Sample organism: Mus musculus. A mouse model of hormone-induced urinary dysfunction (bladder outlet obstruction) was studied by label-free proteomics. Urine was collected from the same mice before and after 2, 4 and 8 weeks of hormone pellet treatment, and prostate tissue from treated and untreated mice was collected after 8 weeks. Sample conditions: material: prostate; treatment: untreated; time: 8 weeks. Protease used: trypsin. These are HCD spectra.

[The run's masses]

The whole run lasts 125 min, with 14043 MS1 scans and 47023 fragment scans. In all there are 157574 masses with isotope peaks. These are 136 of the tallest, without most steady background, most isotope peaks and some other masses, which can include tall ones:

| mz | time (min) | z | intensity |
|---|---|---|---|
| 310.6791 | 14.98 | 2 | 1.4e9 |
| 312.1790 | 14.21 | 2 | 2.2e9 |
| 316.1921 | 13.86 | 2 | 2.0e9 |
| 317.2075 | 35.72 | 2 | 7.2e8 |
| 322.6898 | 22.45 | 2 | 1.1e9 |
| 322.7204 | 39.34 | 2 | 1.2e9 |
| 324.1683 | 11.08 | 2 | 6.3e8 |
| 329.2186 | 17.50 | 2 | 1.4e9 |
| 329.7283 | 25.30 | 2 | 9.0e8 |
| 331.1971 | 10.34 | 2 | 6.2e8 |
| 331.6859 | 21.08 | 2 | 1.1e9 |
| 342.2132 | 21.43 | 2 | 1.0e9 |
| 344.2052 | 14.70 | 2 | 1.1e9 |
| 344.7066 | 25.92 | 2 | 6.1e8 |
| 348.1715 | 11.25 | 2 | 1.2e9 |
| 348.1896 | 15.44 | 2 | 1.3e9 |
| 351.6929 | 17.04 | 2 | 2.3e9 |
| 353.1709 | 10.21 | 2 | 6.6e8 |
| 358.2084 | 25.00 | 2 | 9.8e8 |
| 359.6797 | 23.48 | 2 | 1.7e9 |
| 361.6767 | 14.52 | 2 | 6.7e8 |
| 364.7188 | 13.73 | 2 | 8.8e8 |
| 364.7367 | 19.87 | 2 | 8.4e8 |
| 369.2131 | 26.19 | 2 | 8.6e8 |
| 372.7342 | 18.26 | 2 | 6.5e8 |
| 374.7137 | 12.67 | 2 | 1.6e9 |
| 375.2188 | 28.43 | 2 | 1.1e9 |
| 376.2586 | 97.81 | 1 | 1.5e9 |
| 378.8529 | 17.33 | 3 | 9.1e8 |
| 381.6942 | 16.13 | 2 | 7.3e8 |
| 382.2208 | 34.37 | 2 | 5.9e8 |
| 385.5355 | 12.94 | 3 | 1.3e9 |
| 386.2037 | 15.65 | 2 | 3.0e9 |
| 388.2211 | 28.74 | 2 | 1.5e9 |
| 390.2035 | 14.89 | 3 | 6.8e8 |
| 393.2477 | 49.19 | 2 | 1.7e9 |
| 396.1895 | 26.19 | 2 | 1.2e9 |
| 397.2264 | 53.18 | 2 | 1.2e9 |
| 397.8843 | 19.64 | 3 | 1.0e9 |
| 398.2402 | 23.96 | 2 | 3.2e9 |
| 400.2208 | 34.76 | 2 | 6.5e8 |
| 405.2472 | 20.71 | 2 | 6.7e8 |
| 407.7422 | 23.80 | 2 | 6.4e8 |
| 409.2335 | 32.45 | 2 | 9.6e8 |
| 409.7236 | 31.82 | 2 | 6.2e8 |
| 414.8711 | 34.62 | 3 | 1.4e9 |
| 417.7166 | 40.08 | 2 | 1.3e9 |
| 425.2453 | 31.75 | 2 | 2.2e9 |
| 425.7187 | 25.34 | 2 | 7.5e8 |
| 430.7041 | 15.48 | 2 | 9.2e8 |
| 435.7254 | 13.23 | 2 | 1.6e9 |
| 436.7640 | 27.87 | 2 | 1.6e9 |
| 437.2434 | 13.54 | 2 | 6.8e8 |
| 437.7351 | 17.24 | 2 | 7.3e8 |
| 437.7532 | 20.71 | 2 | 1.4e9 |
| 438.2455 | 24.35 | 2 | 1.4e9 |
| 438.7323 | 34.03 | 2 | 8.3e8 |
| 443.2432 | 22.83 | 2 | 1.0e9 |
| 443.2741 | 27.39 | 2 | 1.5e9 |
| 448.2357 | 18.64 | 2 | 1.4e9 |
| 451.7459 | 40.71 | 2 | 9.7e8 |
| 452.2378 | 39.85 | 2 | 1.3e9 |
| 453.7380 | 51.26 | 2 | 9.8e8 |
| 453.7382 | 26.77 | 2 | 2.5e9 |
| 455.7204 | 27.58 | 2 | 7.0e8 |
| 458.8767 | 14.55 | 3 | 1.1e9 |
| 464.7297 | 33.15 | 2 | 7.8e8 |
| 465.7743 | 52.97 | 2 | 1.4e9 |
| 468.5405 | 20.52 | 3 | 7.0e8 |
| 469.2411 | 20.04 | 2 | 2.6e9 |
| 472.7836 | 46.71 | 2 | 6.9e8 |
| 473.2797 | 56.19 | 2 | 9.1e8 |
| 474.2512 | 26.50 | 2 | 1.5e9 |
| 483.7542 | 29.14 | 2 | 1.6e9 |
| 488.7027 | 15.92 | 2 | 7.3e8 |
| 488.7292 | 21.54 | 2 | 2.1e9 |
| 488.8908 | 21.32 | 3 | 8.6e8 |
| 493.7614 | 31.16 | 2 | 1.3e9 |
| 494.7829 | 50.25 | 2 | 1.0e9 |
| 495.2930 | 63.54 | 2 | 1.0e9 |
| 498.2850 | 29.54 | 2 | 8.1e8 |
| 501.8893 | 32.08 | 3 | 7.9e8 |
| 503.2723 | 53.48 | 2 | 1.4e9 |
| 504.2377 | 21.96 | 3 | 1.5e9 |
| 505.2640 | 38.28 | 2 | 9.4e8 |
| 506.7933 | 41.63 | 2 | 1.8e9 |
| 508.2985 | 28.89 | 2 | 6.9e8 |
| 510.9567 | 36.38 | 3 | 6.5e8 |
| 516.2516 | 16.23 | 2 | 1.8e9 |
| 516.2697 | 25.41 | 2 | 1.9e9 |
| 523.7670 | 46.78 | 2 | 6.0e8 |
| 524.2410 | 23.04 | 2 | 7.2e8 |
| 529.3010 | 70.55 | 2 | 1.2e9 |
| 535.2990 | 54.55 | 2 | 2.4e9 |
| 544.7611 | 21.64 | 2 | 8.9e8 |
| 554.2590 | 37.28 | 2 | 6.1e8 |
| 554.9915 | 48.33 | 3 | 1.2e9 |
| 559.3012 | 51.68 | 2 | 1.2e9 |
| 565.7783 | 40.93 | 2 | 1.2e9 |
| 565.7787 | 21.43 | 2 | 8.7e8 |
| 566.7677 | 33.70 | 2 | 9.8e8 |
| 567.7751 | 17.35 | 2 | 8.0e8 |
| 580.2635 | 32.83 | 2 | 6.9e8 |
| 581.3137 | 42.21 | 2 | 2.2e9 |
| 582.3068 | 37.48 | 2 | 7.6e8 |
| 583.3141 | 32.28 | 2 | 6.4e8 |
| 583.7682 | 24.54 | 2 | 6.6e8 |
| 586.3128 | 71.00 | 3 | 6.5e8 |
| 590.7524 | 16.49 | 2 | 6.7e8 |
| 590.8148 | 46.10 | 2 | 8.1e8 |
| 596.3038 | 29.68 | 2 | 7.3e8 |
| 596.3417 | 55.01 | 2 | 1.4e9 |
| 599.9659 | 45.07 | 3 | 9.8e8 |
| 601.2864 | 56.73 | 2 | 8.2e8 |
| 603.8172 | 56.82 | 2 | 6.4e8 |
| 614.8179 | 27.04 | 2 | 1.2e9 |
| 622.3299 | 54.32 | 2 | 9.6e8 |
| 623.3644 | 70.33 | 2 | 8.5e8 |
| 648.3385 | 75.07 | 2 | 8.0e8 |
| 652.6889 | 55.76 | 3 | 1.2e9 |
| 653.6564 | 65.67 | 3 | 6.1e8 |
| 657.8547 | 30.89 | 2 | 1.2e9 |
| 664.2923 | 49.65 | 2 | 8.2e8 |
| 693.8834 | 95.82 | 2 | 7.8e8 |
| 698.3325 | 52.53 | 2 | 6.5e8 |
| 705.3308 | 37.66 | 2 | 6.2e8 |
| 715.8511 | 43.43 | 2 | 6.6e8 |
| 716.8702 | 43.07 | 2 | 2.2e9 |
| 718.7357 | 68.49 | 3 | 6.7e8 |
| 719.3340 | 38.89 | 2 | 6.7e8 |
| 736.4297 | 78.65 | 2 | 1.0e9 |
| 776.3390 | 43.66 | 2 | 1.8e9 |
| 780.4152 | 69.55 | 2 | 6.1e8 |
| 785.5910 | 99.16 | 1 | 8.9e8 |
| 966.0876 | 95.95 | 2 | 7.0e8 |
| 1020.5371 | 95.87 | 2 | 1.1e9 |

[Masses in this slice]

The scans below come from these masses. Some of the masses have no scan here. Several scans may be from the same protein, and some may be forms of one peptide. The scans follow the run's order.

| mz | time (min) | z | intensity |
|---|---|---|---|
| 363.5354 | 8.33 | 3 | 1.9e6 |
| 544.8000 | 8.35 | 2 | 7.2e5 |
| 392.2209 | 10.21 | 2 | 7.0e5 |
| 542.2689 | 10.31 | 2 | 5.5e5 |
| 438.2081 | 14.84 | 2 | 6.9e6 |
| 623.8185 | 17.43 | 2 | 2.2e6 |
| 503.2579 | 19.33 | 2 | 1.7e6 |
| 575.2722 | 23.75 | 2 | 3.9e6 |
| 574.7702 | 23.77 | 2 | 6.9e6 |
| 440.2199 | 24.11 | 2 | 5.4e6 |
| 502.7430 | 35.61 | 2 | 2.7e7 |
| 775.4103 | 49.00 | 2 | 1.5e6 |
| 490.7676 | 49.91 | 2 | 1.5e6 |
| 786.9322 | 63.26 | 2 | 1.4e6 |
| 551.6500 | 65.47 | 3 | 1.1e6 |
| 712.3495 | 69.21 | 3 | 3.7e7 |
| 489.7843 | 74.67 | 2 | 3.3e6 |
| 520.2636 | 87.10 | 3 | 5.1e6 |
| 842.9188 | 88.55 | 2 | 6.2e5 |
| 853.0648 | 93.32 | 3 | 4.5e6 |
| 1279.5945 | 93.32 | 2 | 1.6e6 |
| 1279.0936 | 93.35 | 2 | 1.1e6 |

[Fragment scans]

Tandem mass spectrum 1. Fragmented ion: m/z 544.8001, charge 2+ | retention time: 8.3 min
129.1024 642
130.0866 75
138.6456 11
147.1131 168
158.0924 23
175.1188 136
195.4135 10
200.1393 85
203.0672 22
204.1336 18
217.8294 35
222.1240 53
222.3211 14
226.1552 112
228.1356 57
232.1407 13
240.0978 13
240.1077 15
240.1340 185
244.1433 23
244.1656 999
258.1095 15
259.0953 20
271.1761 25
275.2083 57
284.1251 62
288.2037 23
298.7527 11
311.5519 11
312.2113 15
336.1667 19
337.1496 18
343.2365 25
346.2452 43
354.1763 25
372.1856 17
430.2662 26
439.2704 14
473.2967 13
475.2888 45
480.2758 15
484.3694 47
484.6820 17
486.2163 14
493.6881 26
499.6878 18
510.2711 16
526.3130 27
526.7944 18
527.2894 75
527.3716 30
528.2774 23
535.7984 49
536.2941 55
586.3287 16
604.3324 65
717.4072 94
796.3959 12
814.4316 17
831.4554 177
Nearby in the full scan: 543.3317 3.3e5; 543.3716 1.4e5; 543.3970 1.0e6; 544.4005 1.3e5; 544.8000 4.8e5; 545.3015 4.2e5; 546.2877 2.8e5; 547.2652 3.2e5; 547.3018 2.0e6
Suggested sequence: EKNLEEAKK [99%]
Peaks accounted for:
- y1-H2O, 129.1024
- b2-H2O, 240.1340
- y7, 831.4554
- y1, 147.1131
- y6, 717.4072
- y1-NH3, 130.0866
- y5, 604.3324
- y2, 275.2083
- prec-NH3²⁺, 536.2941
- prec-H2O²⁺, 535.7984
- y4, 475.2888
- y3, 346.2452
- b3-H2O, 354.1763
- b3, 372.1856
- y7-NH3, 814.4316
- y5-H2O, 586.3287
- y8²⁺, 480.2758
- internal NLEE, 486.2163
- b7-H2O, 796.3959

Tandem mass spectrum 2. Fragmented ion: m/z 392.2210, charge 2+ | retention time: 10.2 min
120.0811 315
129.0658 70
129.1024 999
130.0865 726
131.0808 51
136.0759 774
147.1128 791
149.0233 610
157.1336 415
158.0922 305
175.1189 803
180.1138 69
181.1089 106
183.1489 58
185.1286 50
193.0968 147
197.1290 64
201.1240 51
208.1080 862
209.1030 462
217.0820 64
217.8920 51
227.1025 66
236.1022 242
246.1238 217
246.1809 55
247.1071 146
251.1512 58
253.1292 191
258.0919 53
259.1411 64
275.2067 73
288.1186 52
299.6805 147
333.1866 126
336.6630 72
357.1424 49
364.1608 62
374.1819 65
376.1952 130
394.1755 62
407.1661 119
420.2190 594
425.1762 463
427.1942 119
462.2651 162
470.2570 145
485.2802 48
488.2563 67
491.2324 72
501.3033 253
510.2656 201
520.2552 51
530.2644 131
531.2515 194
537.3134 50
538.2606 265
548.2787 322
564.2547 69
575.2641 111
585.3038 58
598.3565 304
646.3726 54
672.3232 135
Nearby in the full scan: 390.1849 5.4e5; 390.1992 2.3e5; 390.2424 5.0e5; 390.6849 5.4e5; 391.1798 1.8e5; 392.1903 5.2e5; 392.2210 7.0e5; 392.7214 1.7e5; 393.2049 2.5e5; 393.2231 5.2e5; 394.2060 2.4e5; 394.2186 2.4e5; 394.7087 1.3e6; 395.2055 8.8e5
Suggested sequence: HASEIVK [98%]
Peaks accounted for:
- y1-H2O, 129.1024
- y1, 147.1128
- y1-NH3, 130.0865
- b4, 425.1762
- b2, 209.1030
- b5, 538.2606
- a5, 510.2656
- b4-H2O, 407.1661
- a2, 181.1089
- y2, 246.1809
- y6, 646.3726
- internal ASE, 288.1186
- b5-H2O, 520.2552

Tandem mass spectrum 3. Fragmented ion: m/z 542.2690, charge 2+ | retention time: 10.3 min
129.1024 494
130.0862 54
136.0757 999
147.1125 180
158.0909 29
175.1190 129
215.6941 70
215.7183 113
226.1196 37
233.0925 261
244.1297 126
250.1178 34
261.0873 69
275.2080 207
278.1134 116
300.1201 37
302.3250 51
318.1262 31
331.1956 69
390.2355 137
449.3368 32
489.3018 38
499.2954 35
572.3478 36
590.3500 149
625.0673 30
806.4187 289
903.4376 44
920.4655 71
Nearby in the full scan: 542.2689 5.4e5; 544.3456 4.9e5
Suggested sequence: YNSETVDKK [99%]
Peaks accounted for:
- imm Y, 136.0757
- y1-H2O, 129.1024
- y7, 806.4187
- y2, 275.2080
- y1, 147.1125
- y5, 590.3500
- y3, 390.2355
- internal DK, 244.1297
- b2, 278.1134
- y8, 920.4655
- b2-NH3, 261.0873
- y1-NH3, 130.0862
- y8-NH3, 903.4376
- y4, 489.3018
- internal SET-H2O, 300.1201
- a2, 250.1178
- internal SET, 318.1262

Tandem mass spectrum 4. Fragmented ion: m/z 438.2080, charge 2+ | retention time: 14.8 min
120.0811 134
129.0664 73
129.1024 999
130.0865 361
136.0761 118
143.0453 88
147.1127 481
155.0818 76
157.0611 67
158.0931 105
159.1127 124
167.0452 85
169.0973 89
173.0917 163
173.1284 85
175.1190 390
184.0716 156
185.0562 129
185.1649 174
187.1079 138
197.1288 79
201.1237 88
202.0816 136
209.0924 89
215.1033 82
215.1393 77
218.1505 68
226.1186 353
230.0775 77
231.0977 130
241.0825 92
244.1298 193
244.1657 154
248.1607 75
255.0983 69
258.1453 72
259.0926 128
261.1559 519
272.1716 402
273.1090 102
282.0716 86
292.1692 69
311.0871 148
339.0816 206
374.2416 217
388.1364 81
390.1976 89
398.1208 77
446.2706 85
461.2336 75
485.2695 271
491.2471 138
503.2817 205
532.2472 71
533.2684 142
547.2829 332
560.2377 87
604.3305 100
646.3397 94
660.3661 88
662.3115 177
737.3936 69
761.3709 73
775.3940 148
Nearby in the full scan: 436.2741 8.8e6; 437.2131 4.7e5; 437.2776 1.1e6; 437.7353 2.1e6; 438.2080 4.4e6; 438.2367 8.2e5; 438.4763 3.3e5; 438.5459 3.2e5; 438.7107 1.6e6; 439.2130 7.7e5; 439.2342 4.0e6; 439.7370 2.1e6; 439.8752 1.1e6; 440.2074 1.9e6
Suggested sequence: NDE(me)ELNK [90%]
Peaks accounted for:
- y1-H2O, 129.1024
- y2, 261.1559
- y1, 147.1127
- y1-NH3, 130.0865
- y4-H2O, 485.2695
- y3, 374.2416
- y4, 503.2817
- y2-NH3, 244.1298
- a2, 202.0816
- y5, 646.3397
- internal DE(me)E, 388.1364
- b2, 230.0775
- y6, 761.3709

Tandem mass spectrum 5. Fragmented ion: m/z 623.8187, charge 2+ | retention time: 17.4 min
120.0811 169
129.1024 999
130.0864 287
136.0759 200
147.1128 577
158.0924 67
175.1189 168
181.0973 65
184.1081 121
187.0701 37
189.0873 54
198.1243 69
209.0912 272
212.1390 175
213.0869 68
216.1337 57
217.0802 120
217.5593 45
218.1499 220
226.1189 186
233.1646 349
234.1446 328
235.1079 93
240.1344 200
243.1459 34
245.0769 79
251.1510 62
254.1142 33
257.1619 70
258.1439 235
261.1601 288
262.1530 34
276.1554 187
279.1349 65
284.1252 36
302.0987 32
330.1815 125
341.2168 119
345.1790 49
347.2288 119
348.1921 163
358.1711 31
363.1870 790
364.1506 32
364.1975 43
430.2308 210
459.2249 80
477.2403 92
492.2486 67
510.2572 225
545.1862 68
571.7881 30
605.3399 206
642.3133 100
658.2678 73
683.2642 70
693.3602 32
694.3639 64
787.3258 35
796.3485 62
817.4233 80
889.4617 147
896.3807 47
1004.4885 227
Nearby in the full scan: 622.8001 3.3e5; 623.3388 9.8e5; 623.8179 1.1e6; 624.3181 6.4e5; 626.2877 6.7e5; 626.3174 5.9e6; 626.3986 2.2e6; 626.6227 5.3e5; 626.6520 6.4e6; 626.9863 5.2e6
Suggested sequence: NKDGEDQIISK [99%]
Peaks accounted for:
- y1-H2O, 129.1024
- y1, 147.1128
- y2, 234.1446
- y1-NH3, 130.0864
- y9, 1004.4885
- b2-NH3, 226.1189
- y8, 889.4617
- y3, 347.2288
- y2-H2O, 216.1337
- b7, 787.3258
- b2, 243.1459
- internal DGE, 302.0987
- b3, 358.1711

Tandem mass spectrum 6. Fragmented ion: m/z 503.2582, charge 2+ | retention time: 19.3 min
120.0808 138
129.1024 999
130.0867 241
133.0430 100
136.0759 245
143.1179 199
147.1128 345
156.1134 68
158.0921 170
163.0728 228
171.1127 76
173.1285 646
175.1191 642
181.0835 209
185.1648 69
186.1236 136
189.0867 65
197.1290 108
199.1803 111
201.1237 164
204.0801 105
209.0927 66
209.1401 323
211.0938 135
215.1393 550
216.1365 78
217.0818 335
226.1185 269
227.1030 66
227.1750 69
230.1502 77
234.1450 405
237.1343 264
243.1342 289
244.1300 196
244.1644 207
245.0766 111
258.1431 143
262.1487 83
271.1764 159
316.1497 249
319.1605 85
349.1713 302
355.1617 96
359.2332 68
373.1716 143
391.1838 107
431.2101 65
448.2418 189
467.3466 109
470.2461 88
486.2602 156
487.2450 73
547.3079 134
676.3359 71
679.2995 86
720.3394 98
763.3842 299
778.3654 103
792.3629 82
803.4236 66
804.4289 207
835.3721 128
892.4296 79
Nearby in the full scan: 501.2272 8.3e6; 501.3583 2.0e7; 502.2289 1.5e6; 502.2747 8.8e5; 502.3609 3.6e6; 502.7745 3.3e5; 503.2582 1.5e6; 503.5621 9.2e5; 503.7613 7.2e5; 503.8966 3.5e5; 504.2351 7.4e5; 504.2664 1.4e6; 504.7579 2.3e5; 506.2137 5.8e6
Suggested sequence: LESEVVDSK [99%]
Peaks accounted for:
- y1-H2O, 129.1024
- a2, 215.1393
- y2, 234.1450
- y1, 147.1128
- y3, 349.1713
- y7, 763.3842
- b2, 243.1342
- internal SEV, 316.1497
- y1-NH3, 130.0867
- y4, 448.2418
- y5, 547.3079
- y8, 892.4296
- y2-H2O, 216.1365
- y4-NH3, 431.2101

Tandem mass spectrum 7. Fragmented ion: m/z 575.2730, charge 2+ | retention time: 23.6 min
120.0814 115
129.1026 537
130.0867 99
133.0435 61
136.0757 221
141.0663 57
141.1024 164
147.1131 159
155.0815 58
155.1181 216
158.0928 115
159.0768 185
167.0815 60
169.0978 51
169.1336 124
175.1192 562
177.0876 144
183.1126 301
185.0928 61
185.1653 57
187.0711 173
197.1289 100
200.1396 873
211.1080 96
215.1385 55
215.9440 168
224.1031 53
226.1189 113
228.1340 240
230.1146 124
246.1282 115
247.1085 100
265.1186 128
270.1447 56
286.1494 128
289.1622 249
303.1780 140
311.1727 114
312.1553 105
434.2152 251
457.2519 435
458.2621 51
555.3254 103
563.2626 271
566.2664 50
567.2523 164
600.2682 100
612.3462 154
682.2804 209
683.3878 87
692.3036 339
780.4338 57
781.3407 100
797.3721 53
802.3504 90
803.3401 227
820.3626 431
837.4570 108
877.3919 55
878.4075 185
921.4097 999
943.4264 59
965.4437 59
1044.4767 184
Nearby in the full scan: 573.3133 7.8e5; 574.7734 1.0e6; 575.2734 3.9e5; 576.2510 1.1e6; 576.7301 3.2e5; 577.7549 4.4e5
Suggested sequence: no confident match

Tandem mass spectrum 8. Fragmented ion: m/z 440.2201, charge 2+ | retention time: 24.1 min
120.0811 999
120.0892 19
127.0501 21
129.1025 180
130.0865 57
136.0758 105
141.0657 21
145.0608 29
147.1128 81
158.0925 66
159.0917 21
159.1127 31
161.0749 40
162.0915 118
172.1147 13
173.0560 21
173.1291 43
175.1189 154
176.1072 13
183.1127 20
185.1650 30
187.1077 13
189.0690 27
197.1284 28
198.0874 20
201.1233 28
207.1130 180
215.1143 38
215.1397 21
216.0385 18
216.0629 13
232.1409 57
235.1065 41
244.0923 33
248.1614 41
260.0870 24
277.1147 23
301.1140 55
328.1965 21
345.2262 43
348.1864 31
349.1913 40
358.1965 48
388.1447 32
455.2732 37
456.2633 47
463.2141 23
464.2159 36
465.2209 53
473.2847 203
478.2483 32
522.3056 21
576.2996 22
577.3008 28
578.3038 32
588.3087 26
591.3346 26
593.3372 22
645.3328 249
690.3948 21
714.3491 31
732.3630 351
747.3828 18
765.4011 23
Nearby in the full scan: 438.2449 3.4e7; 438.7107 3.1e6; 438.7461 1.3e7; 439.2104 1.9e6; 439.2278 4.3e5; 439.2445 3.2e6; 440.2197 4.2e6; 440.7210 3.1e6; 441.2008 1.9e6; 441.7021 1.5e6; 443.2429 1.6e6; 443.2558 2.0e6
Suggested sequence: FSGDQLGR [99%]
Peaks accounted for:
- imm F, 120.0811
- y7, 732.3630
- y6, 645.3328
- y4, 473.2847
- a2, 207.1130
- y1, 175.1189
- y1-NH3, 158.0925
- y2, 232.1409
- internal GDQ, 301.1140
- y4-NH3, 456.2633
- y3, 345.2262
- b2, 235.1065
- y2-NH3, 215.1143
- y4-H2O, 455.2732
- internal DQ, 244.0923
- internal SGDQ, 388.1447
- y7-H2O, 714.3491
- internal SG, 145.0608
- y5, 588.3087
- internal SGD, 260.0870
- internal SG-H2O, 127.0501
- internal GD, 173.0560
- y3-NH3, 328.1965

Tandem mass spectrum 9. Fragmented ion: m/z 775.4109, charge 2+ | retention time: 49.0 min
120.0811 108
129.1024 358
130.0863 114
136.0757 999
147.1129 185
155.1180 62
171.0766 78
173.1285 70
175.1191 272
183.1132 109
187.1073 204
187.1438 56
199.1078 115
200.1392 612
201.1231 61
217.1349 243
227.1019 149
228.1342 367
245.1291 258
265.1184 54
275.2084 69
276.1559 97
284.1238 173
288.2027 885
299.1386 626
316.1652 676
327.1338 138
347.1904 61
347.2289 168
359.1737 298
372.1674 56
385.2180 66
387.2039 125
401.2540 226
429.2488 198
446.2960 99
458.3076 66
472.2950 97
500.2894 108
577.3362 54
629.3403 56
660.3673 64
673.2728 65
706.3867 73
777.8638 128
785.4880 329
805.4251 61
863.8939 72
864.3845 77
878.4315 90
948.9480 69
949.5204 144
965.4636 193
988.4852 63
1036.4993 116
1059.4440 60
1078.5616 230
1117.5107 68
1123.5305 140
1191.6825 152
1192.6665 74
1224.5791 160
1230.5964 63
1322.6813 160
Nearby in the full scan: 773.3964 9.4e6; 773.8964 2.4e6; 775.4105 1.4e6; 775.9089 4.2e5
Suggested sequence: NLMIETTEETIKK [99%]
Peaks accounted for:
- a2, 200.1392
- b2, 228.1342
- y1-H2O, 129.1024
- b3, 359.1737
- y9, 1078.5616
- y1, 147.1129
- y11, 1322.6813
- y8, 949.5204
- y1-NH3, 130.0863
- y2, 275.2084

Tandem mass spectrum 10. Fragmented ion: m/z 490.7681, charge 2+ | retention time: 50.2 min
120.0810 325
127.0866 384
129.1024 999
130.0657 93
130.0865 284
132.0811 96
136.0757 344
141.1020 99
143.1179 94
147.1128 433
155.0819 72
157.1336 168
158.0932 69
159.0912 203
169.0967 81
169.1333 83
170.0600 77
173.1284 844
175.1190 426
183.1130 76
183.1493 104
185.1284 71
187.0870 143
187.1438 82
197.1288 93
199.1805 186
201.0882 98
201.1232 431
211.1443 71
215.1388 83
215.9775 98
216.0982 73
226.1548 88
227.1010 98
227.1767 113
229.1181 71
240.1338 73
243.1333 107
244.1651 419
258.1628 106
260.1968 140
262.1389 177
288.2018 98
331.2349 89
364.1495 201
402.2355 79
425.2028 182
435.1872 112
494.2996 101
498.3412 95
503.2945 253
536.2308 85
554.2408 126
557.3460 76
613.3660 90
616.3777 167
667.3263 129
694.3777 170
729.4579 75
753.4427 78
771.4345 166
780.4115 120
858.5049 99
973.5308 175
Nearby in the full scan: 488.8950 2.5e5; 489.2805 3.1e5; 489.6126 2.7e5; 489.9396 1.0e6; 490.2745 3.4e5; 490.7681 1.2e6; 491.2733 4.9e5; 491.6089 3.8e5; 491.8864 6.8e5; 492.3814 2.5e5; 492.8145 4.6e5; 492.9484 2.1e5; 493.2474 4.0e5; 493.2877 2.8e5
Suggested sequence: SLLLEYDK [99%]
Peaks accounted for:
- y1-H2O, 129.1024
- a2, 173.1284
- y1, 147.1128
- b2, 201.1232
- imm Y, 136.0757
- y1-NH3, 130.0865
- y3, 425.2028
- y2, 262.1389
- y5, 667.3263
- y4, 554.2408
- y6, 780.4115
- y4-H2O, 536.2308
- b2-H2O, 183.1130

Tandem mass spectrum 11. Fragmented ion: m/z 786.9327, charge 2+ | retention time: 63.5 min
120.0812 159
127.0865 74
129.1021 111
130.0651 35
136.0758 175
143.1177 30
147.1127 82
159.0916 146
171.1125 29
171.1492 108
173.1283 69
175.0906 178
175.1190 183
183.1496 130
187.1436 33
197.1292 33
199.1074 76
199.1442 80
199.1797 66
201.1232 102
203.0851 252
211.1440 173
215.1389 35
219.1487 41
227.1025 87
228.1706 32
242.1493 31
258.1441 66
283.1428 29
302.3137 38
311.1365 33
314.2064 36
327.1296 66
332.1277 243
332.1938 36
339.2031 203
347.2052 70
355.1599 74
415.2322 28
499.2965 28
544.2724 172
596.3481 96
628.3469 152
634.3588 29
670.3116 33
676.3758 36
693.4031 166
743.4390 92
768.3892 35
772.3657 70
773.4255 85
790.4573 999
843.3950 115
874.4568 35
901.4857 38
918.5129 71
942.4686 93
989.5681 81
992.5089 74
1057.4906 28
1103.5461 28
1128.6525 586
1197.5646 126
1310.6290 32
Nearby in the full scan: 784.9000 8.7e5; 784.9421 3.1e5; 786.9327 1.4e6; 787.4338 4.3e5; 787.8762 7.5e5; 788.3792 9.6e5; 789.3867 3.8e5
Suggested sequence: AMEIPLQPPPPVQR [99%]
Peaks accounted for:
- y7, 790.4573
- y10, 1128.6525
- b2, 203.0851
- b3, 332.1277
- internal PLQ, 339.2031
- y1, 175.1190
- a2, 175.0906
- internal IP, 211.1440
- y6, 693.4031
- internal IP-CO, 183.1496
- y5, 596.3481
- y7-NH3, 773.4255
- y8, 918.5129
- y8-NH3, 901.4857
- y6-NH3, 676.3758
- internal PV, 197.1292
- internal LQ, 242.1493
- y4, 499.2965

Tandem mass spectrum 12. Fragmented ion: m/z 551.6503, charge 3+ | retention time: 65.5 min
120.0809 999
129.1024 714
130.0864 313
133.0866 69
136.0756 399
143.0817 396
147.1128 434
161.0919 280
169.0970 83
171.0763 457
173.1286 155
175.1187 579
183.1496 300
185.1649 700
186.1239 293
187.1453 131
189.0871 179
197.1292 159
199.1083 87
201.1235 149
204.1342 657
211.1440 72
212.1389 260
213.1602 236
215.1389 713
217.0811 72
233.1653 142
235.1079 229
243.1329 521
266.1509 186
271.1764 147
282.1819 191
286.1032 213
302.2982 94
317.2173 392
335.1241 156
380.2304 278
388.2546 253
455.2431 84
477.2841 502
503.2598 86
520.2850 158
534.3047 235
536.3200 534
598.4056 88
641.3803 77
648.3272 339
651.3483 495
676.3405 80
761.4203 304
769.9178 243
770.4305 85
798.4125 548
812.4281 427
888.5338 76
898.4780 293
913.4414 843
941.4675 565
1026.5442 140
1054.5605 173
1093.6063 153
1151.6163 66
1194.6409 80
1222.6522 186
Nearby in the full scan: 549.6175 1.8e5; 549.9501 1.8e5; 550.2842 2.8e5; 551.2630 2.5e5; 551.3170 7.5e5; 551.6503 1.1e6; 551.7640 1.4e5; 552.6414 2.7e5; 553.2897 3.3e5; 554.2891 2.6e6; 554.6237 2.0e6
Suggested sequence: unknown

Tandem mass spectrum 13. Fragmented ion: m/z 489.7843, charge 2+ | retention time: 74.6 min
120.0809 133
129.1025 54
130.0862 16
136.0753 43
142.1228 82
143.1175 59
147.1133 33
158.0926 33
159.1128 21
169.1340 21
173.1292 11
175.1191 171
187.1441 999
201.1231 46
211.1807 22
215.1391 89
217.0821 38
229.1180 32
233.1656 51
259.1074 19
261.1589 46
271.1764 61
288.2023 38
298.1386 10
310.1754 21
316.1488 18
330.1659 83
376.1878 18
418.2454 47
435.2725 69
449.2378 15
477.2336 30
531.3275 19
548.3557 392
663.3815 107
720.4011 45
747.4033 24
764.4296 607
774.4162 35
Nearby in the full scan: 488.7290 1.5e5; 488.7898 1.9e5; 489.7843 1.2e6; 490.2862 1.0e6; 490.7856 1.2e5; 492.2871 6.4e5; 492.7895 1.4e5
Suggested sequence: TITDLFLR [99%]
Peaks accounted for:
- a2, 187.1441
- y6, 764.4296
- y4, 548.3557
- y1, 175.1191
- imm F, 120.0809
- y5, 663.3815
- b2, 215.1391
- internal ITD, 330.1659
- y3, 435.2725
- y2-NH3, 271.1764
- internal LF-CO, 233.1656
- y3-NH3, 418.2454
- internal DL-CO, 201.1231
- internal LF, 261.1589
- internal TD, 217.0821
- y2, 288.2023
- y1-NH3, 158.0926
- internal DL, 229.1180
- internal TDLF, 477.2336
- y6-NH3, 747.4033
- y4-NH3, 531.3275
- internal DLF, 376.1878

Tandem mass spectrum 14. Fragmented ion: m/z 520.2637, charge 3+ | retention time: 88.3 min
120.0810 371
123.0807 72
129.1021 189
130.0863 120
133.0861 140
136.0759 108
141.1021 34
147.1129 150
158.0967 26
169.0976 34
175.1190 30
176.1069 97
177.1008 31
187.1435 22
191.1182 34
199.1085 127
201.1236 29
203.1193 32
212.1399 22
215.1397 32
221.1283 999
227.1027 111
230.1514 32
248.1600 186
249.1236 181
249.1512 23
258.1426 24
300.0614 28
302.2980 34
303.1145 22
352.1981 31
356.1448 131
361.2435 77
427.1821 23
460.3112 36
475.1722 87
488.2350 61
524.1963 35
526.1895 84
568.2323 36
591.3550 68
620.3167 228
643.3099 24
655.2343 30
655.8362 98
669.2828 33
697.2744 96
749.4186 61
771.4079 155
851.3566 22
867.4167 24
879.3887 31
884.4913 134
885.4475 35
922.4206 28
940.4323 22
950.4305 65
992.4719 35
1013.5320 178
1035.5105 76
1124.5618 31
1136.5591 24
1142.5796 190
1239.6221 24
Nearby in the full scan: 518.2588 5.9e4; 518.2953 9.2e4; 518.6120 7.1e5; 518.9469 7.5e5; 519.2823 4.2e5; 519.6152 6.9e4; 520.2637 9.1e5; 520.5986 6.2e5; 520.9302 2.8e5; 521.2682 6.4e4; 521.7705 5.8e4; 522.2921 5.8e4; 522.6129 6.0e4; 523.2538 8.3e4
Suggested sequence: not identified

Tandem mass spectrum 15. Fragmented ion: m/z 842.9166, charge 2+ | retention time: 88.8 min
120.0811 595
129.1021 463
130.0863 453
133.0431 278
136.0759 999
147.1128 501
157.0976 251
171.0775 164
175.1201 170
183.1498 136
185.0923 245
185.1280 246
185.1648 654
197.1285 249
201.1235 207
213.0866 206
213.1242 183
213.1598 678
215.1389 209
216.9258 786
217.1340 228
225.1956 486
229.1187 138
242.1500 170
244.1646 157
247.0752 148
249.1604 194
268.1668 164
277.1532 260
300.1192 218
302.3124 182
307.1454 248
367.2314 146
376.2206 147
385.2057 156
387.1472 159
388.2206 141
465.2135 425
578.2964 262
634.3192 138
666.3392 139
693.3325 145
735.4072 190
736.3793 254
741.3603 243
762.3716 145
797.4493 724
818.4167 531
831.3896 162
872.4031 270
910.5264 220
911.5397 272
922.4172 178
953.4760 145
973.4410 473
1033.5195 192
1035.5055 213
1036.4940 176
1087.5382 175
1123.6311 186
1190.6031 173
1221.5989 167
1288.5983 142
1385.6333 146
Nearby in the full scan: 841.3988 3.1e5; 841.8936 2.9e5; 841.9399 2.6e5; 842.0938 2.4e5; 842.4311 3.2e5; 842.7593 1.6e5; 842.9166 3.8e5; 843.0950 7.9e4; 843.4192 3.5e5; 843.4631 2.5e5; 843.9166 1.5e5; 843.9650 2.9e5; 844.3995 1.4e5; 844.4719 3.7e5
Suggested sequence: VLSPSDLTMYLSAC(cam)K [99%]
Peaks accounted for:
- imm Y, 136.0759
- b2, 213.1598
- a2, 185.1648
- y1, 147.1128
- y8, 973.4410
- y1-H2O, 129.1021
- y1-NH3, 130.0863
- y4, 465.2135
- imm C(cam), 133.0431
- y7, 872.4031
- y5, 578.2964
- y2, 307.1454
- y6, 741.3603
- internal PSD, 300.1192
- internal LSPS, 385.2057
- y12, 1385.6333
- y12²⁺, 693.3325
- y11, 1288.5983

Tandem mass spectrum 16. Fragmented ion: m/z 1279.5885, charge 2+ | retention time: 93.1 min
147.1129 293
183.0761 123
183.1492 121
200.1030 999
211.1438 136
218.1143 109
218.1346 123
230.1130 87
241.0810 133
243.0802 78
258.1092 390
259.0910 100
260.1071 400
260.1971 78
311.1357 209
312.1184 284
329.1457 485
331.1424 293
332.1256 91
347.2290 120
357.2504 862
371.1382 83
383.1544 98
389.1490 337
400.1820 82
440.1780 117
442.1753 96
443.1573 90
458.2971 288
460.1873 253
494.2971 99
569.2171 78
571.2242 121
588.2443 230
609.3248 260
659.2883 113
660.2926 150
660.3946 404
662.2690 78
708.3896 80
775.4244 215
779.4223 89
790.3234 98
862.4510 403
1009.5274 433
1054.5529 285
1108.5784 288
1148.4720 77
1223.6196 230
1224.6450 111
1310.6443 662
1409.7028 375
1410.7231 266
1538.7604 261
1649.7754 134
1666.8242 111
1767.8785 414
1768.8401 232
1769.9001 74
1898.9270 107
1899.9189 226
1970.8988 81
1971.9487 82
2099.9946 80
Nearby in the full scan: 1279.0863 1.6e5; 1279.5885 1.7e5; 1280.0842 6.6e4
Suggested sequence: AQMQEAMTQEVSDVFSDTTTPIK picked at isotope +1 [90%]
Peaks accounted for:
- b2, 200.1030
- y3, 357.2504
- y12, 1310.6443
- internal QEA, 329.1457
- y9, 1009.5274
- y16, 1767.8785
- y6, 660.3946
- y8, 862.4510
- internal QM, 260.1071
- internal QE, 258.1092
- y13, 1409.7028
- internal MQE, 389.1490
- y1, 147.1129
- b3, 331.1424
- y10, 1108.5784
- y4, 458.2971
- y14, 1538.7604
- internal MQEA, 460.1873
- y11, 1223.6196
- b5, 588.2443
- y17+i, 1899.9189
- y7, 775.4244
- internal QEA-H2O, 311.1357
- b6+i, 660.2926
- internal PI, 211.1438
- y15-NH3, 1649.7754
- b2-NH3, 183.0761
- b5-NH3, 571.2242
- internal PI-CO, 183.1492
- b6, 659.2883
- y15, 1666.8242
- y17, 1898.9270
- b7, 790.3234
- b4-NH3, 442.1753
- internal EAM, 332.1256
- internal TQ, 230.1130
- internal MQE-H2O, 371.1382
- y2, 260.1971
- b10, 1148.4720

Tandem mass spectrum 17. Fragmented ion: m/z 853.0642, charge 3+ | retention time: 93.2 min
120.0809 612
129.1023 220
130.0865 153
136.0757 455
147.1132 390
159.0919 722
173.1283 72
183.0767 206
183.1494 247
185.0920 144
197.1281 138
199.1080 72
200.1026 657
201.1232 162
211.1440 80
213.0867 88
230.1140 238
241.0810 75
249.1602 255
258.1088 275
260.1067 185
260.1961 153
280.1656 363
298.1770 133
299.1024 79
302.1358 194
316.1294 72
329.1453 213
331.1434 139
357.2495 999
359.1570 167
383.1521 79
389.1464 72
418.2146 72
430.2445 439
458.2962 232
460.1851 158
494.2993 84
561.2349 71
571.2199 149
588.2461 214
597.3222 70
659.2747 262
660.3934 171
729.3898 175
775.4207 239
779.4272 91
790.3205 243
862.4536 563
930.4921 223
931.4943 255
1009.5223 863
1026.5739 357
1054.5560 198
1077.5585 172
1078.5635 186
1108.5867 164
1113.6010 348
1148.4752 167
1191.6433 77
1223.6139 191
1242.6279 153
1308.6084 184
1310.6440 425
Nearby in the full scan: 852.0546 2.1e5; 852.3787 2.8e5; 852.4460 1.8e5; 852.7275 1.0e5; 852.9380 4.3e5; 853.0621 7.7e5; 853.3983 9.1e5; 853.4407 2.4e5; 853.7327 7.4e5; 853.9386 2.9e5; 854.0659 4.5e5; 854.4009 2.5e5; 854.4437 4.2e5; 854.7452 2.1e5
Suggested sequence: AQMQEAMTQEVSDVFSDTTTPIK [99%]
Peaks accounted for:
- y3, 357.2495
- y9, 1009.5223
- b2, 200.1026
- imm F, 120.0809
- y8, 862.4536
- y12, 1310.6440
- y1, 147.1132
- internal QE, 258.1088
- b6, 659.2747
- internal PI-CO, 183.1494
- b7, 790.3205
- y7, 775.4207
- internal TQ, 230.1140
- y4, 458.2962
- y1-H2O, 129.1023
- b5, 588.2461
- internal QEA, 329.1453
- b2-NH3, 183.0767
- internal VSD, 302.1358
- y11, 1223.6139
- internal QM, 260.1067
- y6, 660.3934
- b10, 1148.4752
- internal TQE, 359.1570
- y10, 1108.5867
- internal MQEA, 460.1851
- y1-NH3, 130.0865
- y2, 260.1961
- b5-NH3, 571.2199
- b3, 331.1434
- internal PI, 211.1440
- internal MQE, 389.1464
- internal TP, 199.1080

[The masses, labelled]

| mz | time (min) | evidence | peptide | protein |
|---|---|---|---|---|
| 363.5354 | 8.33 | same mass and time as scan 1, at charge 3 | EKNLEEAKK | Nars1 |
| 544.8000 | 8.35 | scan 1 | EKNLEEAKK | Nars1 |
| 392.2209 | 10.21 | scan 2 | HASEIVK | Dop1b |
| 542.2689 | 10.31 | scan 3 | YNSETVDKK | Nrdc |
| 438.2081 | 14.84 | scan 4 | NDE(me)ELNK | H2ax (or a close relative) |
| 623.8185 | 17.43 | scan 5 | NKDGEDQIISK | Bcl2l14 |
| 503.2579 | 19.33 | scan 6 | LESEVVDSK | Bcl2l14 |
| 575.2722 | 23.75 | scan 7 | not assigned | - |
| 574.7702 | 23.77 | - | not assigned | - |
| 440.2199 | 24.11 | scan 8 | FSGDQLGR | Bcl2l14 |
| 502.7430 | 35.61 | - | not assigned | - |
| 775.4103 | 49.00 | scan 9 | NLMIETTEETIKK | Rbm47 |
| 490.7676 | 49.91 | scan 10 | SLLLEYDK | Gcc2 |
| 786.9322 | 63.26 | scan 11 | AMEIPLQPPPPVQR | Gorasp1 |
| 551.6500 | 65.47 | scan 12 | not assigned | - |
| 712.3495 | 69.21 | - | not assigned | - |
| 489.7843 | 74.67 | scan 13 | TITDLFLR | Bcl2l14 |
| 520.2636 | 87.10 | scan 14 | not assigned | - |
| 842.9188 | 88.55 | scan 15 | VLSPSDLTMYLSAC(cam)K | Dop1b |
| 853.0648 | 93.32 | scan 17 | AQMQEAMTQEVSDVFSDTTTPIK | Vcl |
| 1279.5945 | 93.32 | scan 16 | AQMQEAMTQEVSDVFSDTTTPIK picked at isotope +1 | Vcl |
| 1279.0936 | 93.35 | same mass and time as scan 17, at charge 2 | AQMQEAMTQEVSDVFSDTTTPIK | Vcl |

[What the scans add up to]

- Scans 2 and 15: 2 peptides of Protein DOP1B (Dop1b, Q3UHQ6). These scans cover residues 424-430 and 2137-2151 of its 2295 residues.
- Scans 5, 6, 8 and 13: 4 peptides of Apoptosis facilitator Bcl-2-like protein 14 (Bcl2l14, Q9CPT0). These scans cover residues 145-153, 202-212, 219-226 and 249-256 of its 328 residues.